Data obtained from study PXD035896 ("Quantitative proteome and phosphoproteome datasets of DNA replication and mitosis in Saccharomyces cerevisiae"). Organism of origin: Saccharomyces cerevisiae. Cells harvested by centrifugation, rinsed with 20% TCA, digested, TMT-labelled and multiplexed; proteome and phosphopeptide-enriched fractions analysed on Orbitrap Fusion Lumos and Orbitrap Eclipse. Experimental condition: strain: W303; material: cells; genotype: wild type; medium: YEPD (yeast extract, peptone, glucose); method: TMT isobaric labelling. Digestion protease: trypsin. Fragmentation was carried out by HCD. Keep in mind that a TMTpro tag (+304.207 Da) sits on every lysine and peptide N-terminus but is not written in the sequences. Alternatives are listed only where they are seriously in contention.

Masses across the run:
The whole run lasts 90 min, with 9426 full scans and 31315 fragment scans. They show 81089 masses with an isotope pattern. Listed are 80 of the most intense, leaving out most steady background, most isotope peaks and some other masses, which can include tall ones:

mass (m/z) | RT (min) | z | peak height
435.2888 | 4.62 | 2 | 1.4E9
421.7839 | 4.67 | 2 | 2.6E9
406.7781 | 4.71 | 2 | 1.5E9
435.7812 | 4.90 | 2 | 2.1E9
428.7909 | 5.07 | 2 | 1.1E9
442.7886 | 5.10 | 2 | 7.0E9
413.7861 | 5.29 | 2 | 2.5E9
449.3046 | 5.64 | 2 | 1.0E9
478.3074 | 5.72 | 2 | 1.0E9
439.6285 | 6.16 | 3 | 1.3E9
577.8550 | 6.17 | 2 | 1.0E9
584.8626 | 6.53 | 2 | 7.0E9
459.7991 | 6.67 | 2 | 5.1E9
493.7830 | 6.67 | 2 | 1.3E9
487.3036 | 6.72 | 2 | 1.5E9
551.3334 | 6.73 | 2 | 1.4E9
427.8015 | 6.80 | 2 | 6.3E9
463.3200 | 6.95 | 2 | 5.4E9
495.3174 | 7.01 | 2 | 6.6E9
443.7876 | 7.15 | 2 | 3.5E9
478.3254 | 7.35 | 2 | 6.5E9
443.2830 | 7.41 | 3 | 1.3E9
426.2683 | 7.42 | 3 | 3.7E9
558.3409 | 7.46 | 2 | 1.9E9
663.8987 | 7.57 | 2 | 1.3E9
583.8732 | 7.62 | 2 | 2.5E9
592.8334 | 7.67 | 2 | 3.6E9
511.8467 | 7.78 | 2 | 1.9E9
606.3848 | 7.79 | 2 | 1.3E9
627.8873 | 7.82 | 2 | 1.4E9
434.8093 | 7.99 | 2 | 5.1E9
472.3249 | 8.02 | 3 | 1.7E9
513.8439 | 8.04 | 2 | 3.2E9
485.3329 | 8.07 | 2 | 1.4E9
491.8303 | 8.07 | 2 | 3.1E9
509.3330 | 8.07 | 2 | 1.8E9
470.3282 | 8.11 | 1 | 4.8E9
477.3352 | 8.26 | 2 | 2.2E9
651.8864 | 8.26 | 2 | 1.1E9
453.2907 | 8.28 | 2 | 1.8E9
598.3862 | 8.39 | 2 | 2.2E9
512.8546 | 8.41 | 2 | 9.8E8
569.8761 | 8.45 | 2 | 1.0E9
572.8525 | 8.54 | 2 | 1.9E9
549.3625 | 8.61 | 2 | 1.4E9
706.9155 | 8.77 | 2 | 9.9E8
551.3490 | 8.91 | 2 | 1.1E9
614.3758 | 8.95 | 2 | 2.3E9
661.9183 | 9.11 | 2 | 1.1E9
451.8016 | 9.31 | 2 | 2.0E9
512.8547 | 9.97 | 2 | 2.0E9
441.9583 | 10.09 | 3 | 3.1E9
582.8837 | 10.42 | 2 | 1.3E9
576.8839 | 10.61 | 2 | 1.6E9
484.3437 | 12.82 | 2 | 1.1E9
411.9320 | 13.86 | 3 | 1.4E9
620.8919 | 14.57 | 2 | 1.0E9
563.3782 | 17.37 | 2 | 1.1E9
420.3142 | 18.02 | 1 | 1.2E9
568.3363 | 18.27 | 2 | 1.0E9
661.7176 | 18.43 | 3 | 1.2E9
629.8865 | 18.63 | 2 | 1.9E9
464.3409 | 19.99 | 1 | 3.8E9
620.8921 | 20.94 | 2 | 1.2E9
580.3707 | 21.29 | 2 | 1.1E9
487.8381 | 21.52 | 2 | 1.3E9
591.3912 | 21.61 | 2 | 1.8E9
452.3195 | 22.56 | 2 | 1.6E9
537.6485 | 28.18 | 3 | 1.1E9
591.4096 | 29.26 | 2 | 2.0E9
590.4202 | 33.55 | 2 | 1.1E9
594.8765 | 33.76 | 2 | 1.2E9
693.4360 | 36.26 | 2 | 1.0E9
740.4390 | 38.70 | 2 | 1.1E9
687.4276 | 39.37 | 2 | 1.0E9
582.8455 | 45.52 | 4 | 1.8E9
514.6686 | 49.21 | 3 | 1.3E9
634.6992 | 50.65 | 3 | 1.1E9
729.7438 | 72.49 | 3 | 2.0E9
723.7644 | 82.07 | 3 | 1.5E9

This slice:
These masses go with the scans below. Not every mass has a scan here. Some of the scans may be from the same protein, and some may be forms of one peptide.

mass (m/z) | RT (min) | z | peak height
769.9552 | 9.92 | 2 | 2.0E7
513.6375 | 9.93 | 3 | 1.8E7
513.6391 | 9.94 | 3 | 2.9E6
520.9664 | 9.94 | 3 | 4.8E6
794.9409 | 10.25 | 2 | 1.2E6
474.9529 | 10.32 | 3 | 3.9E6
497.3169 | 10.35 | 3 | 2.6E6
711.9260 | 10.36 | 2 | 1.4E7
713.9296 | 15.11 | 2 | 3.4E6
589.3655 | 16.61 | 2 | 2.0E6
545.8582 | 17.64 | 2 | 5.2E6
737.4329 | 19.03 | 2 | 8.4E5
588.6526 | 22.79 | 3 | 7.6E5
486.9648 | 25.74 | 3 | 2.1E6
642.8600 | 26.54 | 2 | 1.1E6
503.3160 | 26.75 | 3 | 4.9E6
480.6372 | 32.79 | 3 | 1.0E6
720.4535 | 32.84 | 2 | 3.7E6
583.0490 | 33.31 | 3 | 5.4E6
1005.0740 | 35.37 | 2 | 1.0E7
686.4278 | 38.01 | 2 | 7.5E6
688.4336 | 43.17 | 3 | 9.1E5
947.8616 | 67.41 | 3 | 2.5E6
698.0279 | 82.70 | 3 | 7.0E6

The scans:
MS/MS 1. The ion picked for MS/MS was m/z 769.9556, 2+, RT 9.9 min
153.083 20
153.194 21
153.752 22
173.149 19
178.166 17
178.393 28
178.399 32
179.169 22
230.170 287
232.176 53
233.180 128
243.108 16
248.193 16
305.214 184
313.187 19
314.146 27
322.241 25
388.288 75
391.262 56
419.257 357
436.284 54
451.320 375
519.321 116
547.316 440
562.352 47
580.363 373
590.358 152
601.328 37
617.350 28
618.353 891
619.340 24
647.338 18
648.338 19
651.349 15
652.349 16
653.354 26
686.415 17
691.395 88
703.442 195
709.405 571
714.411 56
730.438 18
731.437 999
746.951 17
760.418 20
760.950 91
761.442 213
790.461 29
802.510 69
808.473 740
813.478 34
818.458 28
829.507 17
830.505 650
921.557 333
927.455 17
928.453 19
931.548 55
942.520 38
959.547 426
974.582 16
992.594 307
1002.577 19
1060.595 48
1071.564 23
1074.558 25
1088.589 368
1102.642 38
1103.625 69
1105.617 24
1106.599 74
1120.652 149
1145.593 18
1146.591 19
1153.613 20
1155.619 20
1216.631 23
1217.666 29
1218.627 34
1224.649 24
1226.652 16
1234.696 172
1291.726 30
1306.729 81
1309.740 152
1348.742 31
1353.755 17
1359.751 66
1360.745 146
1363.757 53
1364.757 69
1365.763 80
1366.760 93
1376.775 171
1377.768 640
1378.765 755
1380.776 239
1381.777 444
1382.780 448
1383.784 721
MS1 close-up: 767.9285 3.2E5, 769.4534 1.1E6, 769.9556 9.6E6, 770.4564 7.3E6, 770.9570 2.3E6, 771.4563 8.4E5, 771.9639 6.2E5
Ranking:
1. NQAIVEEK: 99%
Marked peaks:
- cleaved tag, 305.214
- internal-QAI, 313.187
- a1, 391.262
- b1, 419.257
- y1, 451.320
- a2, 519.321
- b2, 547.316
- y2-H2O, 562.352
- y2, 580.363
- a3, 590.358
- b3-NH3, 601.328
- b3, 618.353
- y3-H2O, 691.395
- a4, 703.442
- y3, 709.405
- b4-NH3, 714.411
- b4, 731.437
- precursor-H2O++, 760.950
- precursor-NH3++, 761.442
- y4-H2O, 790.461
- a5, 802.510
- y4, 808.473
- b5-NH3, 813.478
- b5, 830.505
- y5, 921.557
- a6, 931.548
- b6-NH3, 942.520
- b6, 959.547
- y6-H2O, 974.582
- y6, 992.594
- a7, 1060.595
- b7-NH3, 1071.564
- b7, 1088.589
- y7-H2O, 1102.642
- y7-NH3, 1103.625
- y7, 1120.652

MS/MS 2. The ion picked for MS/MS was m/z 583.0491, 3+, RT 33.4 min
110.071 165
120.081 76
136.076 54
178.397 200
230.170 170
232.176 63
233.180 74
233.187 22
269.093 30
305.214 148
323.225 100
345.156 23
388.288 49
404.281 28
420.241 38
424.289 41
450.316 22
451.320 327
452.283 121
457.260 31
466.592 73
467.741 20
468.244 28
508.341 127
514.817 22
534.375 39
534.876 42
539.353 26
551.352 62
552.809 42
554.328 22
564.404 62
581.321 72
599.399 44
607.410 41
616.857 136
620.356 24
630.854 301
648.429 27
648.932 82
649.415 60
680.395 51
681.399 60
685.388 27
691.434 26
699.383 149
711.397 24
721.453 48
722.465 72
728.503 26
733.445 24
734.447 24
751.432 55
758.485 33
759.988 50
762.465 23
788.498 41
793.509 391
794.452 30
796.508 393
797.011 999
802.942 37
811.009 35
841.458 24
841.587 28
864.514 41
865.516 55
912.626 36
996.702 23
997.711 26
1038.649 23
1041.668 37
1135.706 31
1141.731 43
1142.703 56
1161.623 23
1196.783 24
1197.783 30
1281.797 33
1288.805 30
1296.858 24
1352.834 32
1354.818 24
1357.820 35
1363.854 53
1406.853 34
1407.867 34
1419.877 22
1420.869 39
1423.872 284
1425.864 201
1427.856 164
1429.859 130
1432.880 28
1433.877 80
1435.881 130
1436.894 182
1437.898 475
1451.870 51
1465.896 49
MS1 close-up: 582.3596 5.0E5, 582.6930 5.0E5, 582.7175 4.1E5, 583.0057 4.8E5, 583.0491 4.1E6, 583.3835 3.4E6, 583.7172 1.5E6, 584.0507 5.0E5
Ranking:
1. FVEALKK: 90%
Marked peaks:
- F immonium, 120.081
- cleaved tag, 305.214
- a1, 424.289
- y1, 451.320
- b1, 452.283
- y4++, 534.375
- y4++ isotope, 534.876
- b2, 551.352
- y6++, 648.429
- b3, 680.395
- b4, 751.432
- b5, 864.514
- y3, 996.702
- y3 isotope, 997.711
- y5, 1196.783
- y5 isotope, 1197.783

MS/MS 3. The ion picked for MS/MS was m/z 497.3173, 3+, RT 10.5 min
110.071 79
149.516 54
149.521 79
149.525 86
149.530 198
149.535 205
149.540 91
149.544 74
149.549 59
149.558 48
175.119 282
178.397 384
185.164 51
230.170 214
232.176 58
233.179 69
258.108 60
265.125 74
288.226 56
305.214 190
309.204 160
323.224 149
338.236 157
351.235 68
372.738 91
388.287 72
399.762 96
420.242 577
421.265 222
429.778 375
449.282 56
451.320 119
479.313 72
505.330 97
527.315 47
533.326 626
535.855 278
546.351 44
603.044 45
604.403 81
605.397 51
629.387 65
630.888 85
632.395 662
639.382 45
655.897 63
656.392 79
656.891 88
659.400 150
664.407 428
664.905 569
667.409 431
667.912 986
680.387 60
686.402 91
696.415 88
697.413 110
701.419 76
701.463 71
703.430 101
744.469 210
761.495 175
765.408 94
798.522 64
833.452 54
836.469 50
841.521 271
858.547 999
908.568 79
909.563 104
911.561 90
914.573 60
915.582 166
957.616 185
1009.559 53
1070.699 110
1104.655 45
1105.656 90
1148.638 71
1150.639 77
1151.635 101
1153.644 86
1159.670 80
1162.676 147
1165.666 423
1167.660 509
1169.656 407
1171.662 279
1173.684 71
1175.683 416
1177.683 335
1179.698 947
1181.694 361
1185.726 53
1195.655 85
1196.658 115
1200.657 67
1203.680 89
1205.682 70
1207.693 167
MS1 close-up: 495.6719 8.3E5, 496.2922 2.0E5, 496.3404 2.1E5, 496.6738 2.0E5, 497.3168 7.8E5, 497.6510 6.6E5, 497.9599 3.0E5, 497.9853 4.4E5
Ranking:
1. DIVPPGKR: 95%
Marked peaks:
- y1, 175.119
- cleaved tag, 305.214
- y4-NH3++, 372.738
- b1, 420.242
- y5-NH3++, 421.265
- y5++, 429.778
- y6++, 479.313
- a2, 505.330
- b2, 533.326
- y7++, 535.855
- a3, 604.403
- b3, 632.395
- y4-NH3, 744.469
- y4, 761.495
- y5-NH3, 841.521
- y5, 858.547
- y6, 957.616
- y7, 1070.699

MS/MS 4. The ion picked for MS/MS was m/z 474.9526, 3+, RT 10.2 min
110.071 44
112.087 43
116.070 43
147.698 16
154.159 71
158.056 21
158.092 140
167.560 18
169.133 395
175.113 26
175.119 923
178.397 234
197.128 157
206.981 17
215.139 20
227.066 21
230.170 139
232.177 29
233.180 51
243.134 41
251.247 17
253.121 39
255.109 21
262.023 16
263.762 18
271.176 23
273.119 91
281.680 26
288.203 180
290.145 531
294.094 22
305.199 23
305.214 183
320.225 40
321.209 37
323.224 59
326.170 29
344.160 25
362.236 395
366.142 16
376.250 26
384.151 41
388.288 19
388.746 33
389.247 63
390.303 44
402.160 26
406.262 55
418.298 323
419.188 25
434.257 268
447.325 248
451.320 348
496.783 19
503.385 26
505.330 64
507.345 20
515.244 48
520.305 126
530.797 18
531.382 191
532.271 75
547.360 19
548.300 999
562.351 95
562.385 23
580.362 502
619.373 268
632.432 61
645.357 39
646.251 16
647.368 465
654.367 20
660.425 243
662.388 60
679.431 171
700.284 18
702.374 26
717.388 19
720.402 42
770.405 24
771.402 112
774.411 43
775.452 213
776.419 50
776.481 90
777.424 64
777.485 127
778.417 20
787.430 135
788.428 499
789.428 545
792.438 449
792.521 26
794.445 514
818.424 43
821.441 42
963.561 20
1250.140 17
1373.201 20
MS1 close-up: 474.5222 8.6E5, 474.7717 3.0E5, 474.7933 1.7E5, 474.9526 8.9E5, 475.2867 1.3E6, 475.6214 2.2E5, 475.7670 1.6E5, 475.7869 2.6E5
Ranking:
1. ENVPVEK: 90%
Marked peaks:
- y2-H2O++, 281.680
- cleaved tag, 305.214
- internal-PVE, 326.170
- y4++, 388.746
- a1, 406.262
- b1, 434.257
- y1, 451.320
- a2, 520.305
- b2, 548.300
- y2-H2O, 562.351
- y2, 580.362
- a3, 619.373
- b3, 647.368
- y3, 679.431
- y4, 776.481

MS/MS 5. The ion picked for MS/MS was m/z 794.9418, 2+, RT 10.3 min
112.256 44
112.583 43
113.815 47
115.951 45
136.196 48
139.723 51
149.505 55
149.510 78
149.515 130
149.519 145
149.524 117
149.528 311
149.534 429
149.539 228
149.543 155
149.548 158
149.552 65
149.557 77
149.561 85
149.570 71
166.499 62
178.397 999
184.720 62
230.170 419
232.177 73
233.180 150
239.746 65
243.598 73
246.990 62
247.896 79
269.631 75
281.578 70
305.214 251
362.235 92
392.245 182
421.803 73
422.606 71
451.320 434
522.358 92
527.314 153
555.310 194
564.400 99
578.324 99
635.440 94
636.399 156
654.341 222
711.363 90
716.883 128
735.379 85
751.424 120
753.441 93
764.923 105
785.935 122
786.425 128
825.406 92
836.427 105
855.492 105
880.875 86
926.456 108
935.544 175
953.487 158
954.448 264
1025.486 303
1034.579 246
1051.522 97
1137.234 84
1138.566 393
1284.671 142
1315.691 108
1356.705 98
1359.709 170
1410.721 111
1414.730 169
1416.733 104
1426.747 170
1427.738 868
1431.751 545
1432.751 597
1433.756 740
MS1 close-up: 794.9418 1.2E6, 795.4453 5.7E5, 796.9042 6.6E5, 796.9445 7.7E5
Ranking:
1. GYEGNEALK: 99%
Marked peaks:
- cleaved tag, 305.214
- b1, 362.235
- y1, 451.320
- y2, 564.400
- y3, 635.440
- b3, 654.341
- b4, 711.363
- precursor-H2O++, 785.935
- precursor-NH3++, 786.425
- b5, 825.406
- a6, 926.456
- y6, 935.544
- b6, 954.448
- b7, 1025.486
- b8, 1138.566

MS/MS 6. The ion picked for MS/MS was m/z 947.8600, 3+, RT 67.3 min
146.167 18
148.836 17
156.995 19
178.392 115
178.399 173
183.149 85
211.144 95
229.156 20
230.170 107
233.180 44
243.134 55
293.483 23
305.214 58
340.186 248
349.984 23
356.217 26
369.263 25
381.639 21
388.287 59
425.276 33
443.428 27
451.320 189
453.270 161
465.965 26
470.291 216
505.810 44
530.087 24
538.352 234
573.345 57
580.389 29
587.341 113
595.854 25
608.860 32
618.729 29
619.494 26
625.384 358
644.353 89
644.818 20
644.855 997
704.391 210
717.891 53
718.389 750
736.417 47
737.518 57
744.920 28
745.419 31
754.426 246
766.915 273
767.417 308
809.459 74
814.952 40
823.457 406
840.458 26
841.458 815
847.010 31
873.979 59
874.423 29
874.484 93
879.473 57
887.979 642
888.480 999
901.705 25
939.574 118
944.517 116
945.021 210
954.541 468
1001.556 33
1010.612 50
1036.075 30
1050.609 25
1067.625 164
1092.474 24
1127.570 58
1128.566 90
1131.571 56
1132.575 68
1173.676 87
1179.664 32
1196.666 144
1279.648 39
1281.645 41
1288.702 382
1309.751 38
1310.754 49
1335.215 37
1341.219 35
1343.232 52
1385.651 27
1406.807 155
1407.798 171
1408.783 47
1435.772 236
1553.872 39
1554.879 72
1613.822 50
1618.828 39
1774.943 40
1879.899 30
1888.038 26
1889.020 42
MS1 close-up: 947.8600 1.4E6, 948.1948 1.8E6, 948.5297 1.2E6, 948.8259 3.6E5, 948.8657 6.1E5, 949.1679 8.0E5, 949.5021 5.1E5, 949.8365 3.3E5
Ranking:
1. KSDAYDFPLEIISESSK: 99%
Marked peaks:
- internal-PL-CO, 183.149
- internal-PL, 211.144
- internal-LE, 243.134
- cleaved tag, 305.214
- internal-PLE, 340.186
- internal-LEI, 356.217
- b1++, 369.263
- y1, 451.320
- internal-PLEI, 453.270
- b3++, 470.291
- b4++, 505.810
- y2, 538.352
- b5++, 587.341
- y3, 625.384
- b6++, 644.855
- b7++, 718.389
- y4-H2O, 736.417
- b1, 737.518
- y4, 754.426
- b8++, 766.915
- b8++ isotope, 767.417
- b9-NH3++, 814.952
- b9++, 823.457
- y5, 841.458
- b10-NH3++, 879.473
- b10++, 887.979
- b10++ isotope, 888.480
- b3, 939.574
- b11++, 944.517
- b11++ isotope, 945.021
- y6, 954.541
- b4, 1010.612
- b13-NH3++, 1036.075
- y7-NH3, 1050.609
- y7, 1067.625
- b5, 1173.676
- y8, 1196.666
- b6, 1288.702
- y9, 1309.751
- y9 isotope, 1310.754
- y10, 1406.807
- b7, 1435.772
- y11, 1553.872
- y11 isotope, 1554.879
- b10, 1774.943
- b11, 1888.038

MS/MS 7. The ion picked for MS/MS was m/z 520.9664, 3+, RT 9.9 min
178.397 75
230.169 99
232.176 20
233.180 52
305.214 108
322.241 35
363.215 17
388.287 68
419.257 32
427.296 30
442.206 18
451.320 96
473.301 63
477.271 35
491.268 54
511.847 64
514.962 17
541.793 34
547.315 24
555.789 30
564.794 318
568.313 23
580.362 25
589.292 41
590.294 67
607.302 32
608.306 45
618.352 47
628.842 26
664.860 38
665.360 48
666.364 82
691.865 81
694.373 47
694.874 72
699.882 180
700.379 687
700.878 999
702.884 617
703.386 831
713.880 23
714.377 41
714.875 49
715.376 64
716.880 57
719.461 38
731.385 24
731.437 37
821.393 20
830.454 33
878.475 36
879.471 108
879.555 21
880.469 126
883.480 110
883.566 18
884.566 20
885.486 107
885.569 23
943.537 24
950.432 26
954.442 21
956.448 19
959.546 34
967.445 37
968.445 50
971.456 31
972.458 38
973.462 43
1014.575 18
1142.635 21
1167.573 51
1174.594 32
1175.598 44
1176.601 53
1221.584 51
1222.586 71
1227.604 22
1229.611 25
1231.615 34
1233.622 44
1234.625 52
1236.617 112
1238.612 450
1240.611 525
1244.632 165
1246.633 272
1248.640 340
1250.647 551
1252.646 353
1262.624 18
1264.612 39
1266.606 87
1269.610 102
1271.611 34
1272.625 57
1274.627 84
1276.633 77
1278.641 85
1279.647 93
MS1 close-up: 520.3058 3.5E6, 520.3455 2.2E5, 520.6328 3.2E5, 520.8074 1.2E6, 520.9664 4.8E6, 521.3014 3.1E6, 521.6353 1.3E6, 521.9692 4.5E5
Ranking:
1. NQAIVEEK + a sodium ion in place of a proton (+21.982 Da) (site open): 40%
Marked peaks:
- cleaved tag, 305.214
- b1, 419.257
- y1, 451.320
- precursor-H2O+++, 514.962
- b2, 547.315
- y2, 580.362
- b3, 618.352
- y3, 731.385
- b4, 731.437
- y4, 830.454
- y5, 943.537
- y6, 1014.575
- y7, 1142.635

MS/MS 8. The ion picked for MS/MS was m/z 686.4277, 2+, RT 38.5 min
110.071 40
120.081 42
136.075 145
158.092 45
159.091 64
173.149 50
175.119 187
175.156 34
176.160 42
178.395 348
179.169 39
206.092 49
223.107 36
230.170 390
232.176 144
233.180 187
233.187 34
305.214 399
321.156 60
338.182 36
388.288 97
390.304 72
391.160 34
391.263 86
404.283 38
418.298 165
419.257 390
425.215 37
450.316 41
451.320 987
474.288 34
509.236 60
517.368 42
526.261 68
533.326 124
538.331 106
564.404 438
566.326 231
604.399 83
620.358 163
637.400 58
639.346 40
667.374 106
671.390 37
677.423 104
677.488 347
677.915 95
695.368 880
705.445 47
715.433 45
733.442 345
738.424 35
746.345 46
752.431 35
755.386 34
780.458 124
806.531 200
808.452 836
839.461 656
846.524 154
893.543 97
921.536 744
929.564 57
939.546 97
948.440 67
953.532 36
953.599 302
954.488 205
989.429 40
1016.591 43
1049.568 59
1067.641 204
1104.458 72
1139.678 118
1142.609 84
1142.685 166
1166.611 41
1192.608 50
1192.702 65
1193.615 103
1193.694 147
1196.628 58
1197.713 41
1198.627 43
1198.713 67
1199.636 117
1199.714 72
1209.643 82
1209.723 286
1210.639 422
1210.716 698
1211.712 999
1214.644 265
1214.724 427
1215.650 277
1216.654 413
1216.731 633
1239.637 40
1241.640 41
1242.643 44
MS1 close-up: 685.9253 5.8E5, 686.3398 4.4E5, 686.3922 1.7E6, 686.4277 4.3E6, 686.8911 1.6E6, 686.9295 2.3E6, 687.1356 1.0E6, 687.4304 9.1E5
Ranking:
1. GFGEILK: 45%
2. GGFEILK: 25%
The order of two neighbouring residues is in doubt.
Marked peaks (top candidate):
- F immonium, 120.081
- cleaved tag, 305.214
- y1, 451.320
- a3, 538.331
- y2, 564.404
- b3, 566.326
- a4, 667.374
- precursor-H2O++, 677.423
- y3, 677.488
- precursor-NH3++, 677.915
- b4, 695.368
- a5, 780.458
- y4, 806.531
- b5, 808.452
- y5-NH3, 846.524
- a6, 893.543
- b6, 921.536

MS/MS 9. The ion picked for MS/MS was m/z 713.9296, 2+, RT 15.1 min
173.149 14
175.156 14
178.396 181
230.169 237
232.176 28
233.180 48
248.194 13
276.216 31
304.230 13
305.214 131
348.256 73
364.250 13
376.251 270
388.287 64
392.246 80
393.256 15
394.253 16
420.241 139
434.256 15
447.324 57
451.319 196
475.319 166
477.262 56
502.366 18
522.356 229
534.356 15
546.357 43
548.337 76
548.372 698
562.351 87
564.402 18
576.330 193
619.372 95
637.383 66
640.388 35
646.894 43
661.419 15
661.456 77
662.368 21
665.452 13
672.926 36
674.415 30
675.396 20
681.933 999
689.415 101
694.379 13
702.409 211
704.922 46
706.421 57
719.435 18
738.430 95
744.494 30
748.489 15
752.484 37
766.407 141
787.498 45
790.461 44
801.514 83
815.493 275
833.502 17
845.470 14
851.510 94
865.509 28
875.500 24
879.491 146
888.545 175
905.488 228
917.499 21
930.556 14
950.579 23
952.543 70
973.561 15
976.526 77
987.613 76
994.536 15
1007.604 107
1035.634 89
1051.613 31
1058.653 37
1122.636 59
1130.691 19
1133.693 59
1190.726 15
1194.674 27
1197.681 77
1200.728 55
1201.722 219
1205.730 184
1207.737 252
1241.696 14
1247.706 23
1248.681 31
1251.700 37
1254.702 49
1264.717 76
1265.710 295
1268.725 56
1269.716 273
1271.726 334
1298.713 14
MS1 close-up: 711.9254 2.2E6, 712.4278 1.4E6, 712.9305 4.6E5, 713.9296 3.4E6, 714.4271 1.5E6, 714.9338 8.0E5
Ranking:
1. AVSGM(ox)LPK: 90%
Marked peaks:
- cleaved tag, 305.214
- a1, 348.256
- b1, 376.251
- a2, 447.324
- y1, 451.319
- b2, 475.319
- a3, 534.356
- y2, 548.372
- b3, 562.351
- b4, 619.372
- y3, 661.456
- precursor-CH4SO++, 681.933
- b5-CH4SO, 702.409
- precursor-H2O++, 704.922
- y4-CH4SO, 744.494
- b5, 766.407
- y5-CH4SO, 801.514
- b6-CH4SO, 815.493
- y5, 865.509
- b6, 879.491
- y6-CH4SO, 888.545
- y6, 952.543
- y7-CH4SO, 987.613
- y7, 1051.613
Probable co-eluting peptide: DGVLTDAK, 2+, precursor 713.92. Ions: b2 477.262, y2 522.356, b3 576.330, y3 637.383, b4 689.415, y4 738.430, b5 790.461, y5 851.510, b6 905.488, y6 950.579, b7 976.526, y7 1007.604

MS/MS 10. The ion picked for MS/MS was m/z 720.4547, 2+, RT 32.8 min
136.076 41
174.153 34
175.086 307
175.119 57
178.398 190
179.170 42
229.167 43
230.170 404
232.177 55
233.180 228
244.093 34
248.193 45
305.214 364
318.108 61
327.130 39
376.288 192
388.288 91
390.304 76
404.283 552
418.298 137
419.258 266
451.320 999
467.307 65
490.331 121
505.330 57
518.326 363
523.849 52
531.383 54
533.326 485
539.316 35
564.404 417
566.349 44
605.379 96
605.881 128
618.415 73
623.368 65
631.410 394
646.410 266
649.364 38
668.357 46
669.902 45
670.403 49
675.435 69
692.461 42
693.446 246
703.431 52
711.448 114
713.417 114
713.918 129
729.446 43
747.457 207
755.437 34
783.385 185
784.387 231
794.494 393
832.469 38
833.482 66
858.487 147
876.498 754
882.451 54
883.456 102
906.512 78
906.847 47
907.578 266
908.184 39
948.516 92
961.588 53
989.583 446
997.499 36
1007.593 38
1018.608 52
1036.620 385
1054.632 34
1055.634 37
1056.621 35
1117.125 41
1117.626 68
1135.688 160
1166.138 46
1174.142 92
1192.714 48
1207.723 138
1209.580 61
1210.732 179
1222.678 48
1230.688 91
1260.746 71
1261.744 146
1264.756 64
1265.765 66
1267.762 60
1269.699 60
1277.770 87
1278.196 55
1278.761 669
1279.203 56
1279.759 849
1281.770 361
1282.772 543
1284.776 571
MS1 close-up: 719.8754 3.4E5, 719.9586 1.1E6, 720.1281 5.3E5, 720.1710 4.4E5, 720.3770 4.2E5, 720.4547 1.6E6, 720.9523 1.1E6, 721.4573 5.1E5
Ranking:
1. VELTEIK: 99%
Marked peaks:
- cleaved tag, 305.214
- a1, 376.288
- b1, 404.283
- y1, 451.320
- a2, 505.330
- b2, 533.326
- y2, 564.404
- a3, 618.415
- b3, 646.410
- y3-H2O, 675.435
- y3, 693.446
- precursor-H2O++, 711.448
- b4-H2O, 729.446
- b4, 747.457
- y4, 794.494
- b5-H2O, 858.487
- b5, 876.498
- y5, 907.578
- a6, 961.588
- b6, 989.583
- y6-H2O, 1018.608
- y6, 1036.620

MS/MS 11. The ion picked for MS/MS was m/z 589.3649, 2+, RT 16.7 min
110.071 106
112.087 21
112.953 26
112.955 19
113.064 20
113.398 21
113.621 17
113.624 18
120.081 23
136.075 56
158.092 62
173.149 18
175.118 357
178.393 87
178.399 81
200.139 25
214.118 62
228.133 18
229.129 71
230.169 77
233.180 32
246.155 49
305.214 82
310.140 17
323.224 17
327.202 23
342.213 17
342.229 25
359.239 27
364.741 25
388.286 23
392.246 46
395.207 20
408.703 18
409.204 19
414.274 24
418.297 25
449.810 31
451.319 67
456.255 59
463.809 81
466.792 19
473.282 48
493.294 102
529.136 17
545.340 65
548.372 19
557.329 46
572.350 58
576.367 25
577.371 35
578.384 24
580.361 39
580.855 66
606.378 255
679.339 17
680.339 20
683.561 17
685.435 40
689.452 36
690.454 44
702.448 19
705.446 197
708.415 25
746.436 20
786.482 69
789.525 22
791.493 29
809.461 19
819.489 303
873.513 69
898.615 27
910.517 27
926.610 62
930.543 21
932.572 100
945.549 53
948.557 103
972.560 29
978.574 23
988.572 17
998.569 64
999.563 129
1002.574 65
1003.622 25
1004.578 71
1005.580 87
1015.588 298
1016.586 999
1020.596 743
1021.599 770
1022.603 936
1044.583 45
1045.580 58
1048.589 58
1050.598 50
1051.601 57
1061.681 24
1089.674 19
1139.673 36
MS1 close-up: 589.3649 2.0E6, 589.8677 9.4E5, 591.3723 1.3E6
Ranking:
1. STIVNLAR: 99%
Marked peaks:
- R-NH3 immonium, 112.087
- y1-NH3, 158.092
- y1, 175.118
- y2-NH3, 229.129
- y2, 246.155
- cleaved tag, 305.214
- internal-IVN, 327.202
- y3-NH3, 342.213
- y3, 359.239
- b1, 392.246
- y4-NH3, 456.255
- y4, 473.282
- b2, 493.294
- y5, 572.350
- a3, 578.384
- precursor-H2O++, 580.361
- precursor-NH3++, 580.855
- b3, 606.378
- y6, 685.435
- b4, 705.446
- y7, 786.482
- a5, 791.493
- b5, 819.489
- b6, 932.572

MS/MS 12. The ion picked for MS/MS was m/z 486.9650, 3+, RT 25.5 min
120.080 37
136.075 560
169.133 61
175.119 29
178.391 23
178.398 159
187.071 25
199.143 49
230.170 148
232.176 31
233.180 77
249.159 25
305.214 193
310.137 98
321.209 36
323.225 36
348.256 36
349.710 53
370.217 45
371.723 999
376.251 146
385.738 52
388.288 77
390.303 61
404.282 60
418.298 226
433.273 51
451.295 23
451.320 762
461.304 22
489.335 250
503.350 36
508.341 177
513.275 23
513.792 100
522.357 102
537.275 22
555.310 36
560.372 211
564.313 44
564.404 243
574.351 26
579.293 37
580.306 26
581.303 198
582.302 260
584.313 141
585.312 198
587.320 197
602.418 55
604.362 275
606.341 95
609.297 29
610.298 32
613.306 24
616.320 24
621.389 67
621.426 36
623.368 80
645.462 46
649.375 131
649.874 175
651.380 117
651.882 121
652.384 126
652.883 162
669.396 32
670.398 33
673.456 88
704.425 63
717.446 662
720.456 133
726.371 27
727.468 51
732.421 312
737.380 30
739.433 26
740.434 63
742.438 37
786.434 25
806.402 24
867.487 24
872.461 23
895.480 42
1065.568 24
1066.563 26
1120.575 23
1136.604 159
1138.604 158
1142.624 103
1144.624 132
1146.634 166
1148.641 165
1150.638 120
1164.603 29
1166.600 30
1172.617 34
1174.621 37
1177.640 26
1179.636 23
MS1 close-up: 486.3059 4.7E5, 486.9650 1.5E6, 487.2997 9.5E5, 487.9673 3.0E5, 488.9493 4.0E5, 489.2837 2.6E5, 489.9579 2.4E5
Ranking:
1. IADQYLK: 95%
Marked peaks:
- Y immonium, 136.075
- cleaved tag, 305.214
- a1, 390.303
- b1, 418.298
- y1, 451.320
- b2, 489.335
- y2, 564.404
- b3, 604.362
- a4, 704.425
- y3, 727.468
- b4, 732.421
- a5, 867.487
- b5, 895.480

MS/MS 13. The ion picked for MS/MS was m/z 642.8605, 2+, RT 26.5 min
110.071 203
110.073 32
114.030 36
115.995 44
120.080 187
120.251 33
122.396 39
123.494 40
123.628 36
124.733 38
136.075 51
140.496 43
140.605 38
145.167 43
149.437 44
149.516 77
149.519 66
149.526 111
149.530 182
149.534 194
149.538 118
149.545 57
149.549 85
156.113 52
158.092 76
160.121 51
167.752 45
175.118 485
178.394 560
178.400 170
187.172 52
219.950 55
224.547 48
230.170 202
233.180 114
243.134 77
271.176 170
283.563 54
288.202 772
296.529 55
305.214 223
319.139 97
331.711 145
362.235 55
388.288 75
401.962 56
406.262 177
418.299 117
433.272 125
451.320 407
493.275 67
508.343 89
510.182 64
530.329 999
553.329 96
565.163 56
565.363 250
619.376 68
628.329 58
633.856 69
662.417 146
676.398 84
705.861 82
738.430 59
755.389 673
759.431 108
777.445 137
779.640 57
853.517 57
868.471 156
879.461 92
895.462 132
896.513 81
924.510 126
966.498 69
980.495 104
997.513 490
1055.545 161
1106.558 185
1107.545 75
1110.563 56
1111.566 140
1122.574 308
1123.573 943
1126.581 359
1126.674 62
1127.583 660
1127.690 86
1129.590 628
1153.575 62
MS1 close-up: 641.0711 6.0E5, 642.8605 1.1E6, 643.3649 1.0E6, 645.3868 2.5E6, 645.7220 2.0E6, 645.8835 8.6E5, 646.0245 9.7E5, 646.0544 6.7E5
Ranking:
1. TFSDIELR: 98%
Marked peaks:
- F immonium, 120.080
- y1-NH3, 158.092
- y1, 175.118
- y2-NH3, 271.176
- y2, 288.202
- cleaved tag, 305.214
- b1, 406.262
- y4, 530.329
- b2, 553.329
- y5-NH3, 628.329
- precursor-H2O++, 633.856
- b4, 755.389
- b5, 868.471
- y7, 879.461
- b6, 997.513

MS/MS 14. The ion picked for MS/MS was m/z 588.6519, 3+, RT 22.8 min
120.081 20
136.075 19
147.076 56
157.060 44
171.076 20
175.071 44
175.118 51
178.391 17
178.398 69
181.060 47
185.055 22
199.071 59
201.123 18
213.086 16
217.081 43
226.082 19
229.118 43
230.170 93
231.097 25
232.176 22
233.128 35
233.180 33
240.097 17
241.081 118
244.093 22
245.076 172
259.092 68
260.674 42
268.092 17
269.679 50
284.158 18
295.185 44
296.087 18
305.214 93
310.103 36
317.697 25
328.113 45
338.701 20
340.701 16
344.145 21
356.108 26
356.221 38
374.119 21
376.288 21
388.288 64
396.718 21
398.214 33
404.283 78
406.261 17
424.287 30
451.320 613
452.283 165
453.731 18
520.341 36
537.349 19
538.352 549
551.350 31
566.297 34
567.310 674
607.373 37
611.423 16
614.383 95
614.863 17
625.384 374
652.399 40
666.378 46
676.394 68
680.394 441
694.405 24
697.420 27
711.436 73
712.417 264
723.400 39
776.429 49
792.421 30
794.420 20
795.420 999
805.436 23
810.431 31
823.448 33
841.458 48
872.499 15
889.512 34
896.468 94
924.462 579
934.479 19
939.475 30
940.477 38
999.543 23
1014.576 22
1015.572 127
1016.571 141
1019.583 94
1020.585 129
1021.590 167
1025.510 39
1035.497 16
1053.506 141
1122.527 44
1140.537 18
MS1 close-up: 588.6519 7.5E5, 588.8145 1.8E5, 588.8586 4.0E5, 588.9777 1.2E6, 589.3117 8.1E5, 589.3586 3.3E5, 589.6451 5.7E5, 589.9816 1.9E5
Ranking:
1. VFDGSENPYK: 99%
Marked peaks:
- F immonium, 120.081
- Y immonium, 136.075
- cleaved tag, 305.214
- y3++, 356.221
- a1, 376.288
- b1, 404.283
- y1, 451.320
- b2, 551.350
- y2, 614.383
- b3, 666.378
- y3-NH3, 694.405
- y3, 711.436
- b4, 723.400
- b5-H2O, 792.421
- b5, 810.431
- b6, 939.475
- b7-H2O, 1035.497
Probable co-eluting peptide: FDLDEESSSK, 3+, precursor 588.98. Ions: y2 538.352, b2 567.310, y3 625.384, b3 680.394, y4 712.417, b4 795.420, y5 841.458, b5 924.462, b6 1053.506, b7 1140.537

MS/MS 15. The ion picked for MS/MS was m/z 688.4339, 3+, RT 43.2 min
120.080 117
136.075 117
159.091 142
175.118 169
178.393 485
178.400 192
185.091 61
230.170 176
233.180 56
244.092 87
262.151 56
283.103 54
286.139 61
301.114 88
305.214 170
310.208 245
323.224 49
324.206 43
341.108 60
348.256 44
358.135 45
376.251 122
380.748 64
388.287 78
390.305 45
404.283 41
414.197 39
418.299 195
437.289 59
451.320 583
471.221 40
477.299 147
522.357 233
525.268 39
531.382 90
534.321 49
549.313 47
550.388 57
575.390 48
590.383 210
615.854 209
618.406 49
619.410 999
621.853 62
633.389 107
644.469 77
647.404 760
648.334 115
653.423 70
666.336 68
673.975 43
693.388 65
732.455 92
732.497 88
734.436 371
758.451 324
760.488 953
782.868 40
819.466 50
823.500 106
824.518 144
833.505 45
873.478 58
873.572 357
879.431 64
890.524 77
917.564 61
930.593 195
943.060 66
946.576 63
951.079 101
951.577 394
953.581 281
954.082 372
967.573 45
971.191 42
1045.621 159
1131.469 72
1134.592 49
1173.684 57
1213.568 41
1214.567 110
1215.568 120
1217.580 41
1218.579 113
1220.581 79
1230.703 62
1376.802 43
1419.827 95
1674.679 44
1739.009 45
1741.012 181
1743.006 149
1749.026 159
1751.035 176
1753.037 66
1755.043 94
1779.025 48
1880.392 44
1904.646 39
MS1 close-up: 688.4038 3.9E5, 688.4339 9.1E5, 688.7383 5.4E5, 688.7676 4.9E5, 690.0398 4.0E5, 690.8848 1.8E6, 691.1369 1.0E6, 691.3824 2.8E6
Ranking:
1. LLINKDASLALQR: 75%
Marked peaks:
- y1, 175.118
- cleaved tag, 305.214
- a1, 390.305
- b1, 418.299
- b2, 531.382
- b3, 644.469
- b6++, 653.423
- b8++, 732.455
- y7, 758.451
- y12++, 823.500
- b10++, 824.518
- y8, 873.478
- y10, 1419.827

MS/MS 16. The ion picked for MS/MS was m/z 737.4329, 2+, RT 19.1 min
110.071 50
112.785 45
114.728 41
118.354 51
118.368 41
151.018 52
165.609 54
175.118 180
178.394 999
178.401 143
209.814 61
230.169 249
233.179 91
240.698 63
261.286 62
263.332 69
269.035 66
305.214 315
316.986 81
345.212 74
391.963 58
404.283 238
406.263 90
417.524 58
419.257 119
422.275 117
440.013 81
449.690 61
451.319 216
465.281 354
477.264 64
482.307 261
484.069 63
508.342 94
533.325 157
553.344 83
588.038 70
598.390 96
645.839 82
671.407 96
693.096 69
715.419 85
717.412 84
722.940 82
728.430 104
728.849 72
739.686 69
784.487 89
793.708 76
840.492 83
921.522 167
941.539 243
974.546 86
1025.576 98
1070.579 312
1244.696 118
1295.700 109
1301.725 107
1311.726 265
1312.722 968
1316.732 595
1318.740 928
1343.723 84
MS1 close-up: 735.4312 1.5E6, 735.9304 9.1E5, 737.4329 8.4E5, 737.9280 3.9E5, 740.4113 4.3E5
Ranking:
1. VETTVSAPPIR: 99%
Marked peaks:
- y1, 175.118
- cleaved tag, 305.214
- b1, 404.283
- y4-NH3, 465.281
- y4, 482.307
- b2, 533.325
- y5, 553.344
- b4-H2O, 717.412
- precursor-H2O++, 728.430
- y8, 840.492
- b6, 921.522
- y9, 941.539
- b7-H2O, 974.546
- y10, 1070.579

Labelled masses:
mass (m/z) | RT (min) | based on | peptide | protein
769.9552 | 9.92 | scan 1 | NQAIVEEK | TOM22
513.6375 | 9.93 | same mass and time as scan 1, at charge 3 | NQAIVEEK | TOM22
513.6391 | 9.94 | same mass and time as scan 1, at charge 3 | NQAIVEEK | TOM22
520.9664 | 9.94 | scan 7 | NQAIVEEK plus a sodium ion in place of a proton (+21.982 Da), site not determined (only a guess) | TOM22, if the peptide is right
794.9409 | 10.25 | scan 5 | GYEGNEALK | SEC16
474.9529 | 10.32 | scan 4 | ENVPVEK | DPB4
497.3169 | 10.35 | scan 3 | DIVPPGKR | TOM22
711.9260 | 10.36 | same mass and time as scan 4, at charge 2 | ENVPVEK | DPB4
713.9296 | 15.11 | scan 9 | AVSGM(ox)LPK | MRPL23
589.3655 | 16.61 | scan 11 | STIVNLAR | DPB4
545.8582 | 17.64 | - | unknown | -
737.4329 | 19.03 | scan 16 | VETTVSAPPIR | SEC16
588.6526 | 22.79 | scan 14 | VFDGSENPYK | MRPL23
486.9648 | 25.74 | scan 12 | IADQYLK | CBP3
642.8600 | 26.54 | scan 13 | TFSDIELR | CBP3
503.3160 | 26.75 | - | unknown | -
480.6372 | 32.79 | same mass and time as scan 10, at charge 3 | VELTEIK | TOM22
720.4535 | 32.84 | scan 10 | VELTEIK | TOM22
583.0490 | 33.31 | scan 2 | FVEALKK | SEC53
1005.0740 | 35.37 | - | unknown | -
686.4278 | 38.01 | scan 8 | GFGEILK (only a guess) | MRPL23, if the peptide is right
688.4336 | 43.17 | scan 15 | LLINKDASLALQR (uncertain) | DPB4, if the peptide is right
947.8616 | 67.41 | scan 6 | KSDAYDFPLEIISESSK | SEC16
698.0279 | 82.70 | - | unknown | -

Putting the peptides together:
- Scans 1, 3 and 10: 3 peptides of Mitochondrial import receptor subunit TOM22 (TOM22, P49334). These scans cover residues 2-8, 22-29 and 67-74 of its 152 residues. Scan 7 may belong here too.
- Scans 4 and 11: 2 peptides of DNA polymerase epsilon subunit D (DPB4, Q04603). These scans cover residues 36-43 and 148-154 of its 196 residues. Scan 15 may belong here too.
- Scans 5, 6 and 16: 3 peptides of COPII coat assembly protein SEC16 (SEC16, P48415). These scans cover residues 348-356, 628-644 and 744-754 of its 2195 residues.
- Scans 9 and 14: 2 peptides of Large ribosomal subunit protein uL13m (MRPL23, Q12487). These scans cover residues 108-115 and 128-137 of its 163 residues. Scan 8 may belong here too.
- Scans 12 and 13: 2 peptides of Protein CBP3, mitochondrial (CBP3, P21560). These scans cover residues 190-197 and 209-215 of its 335 residues.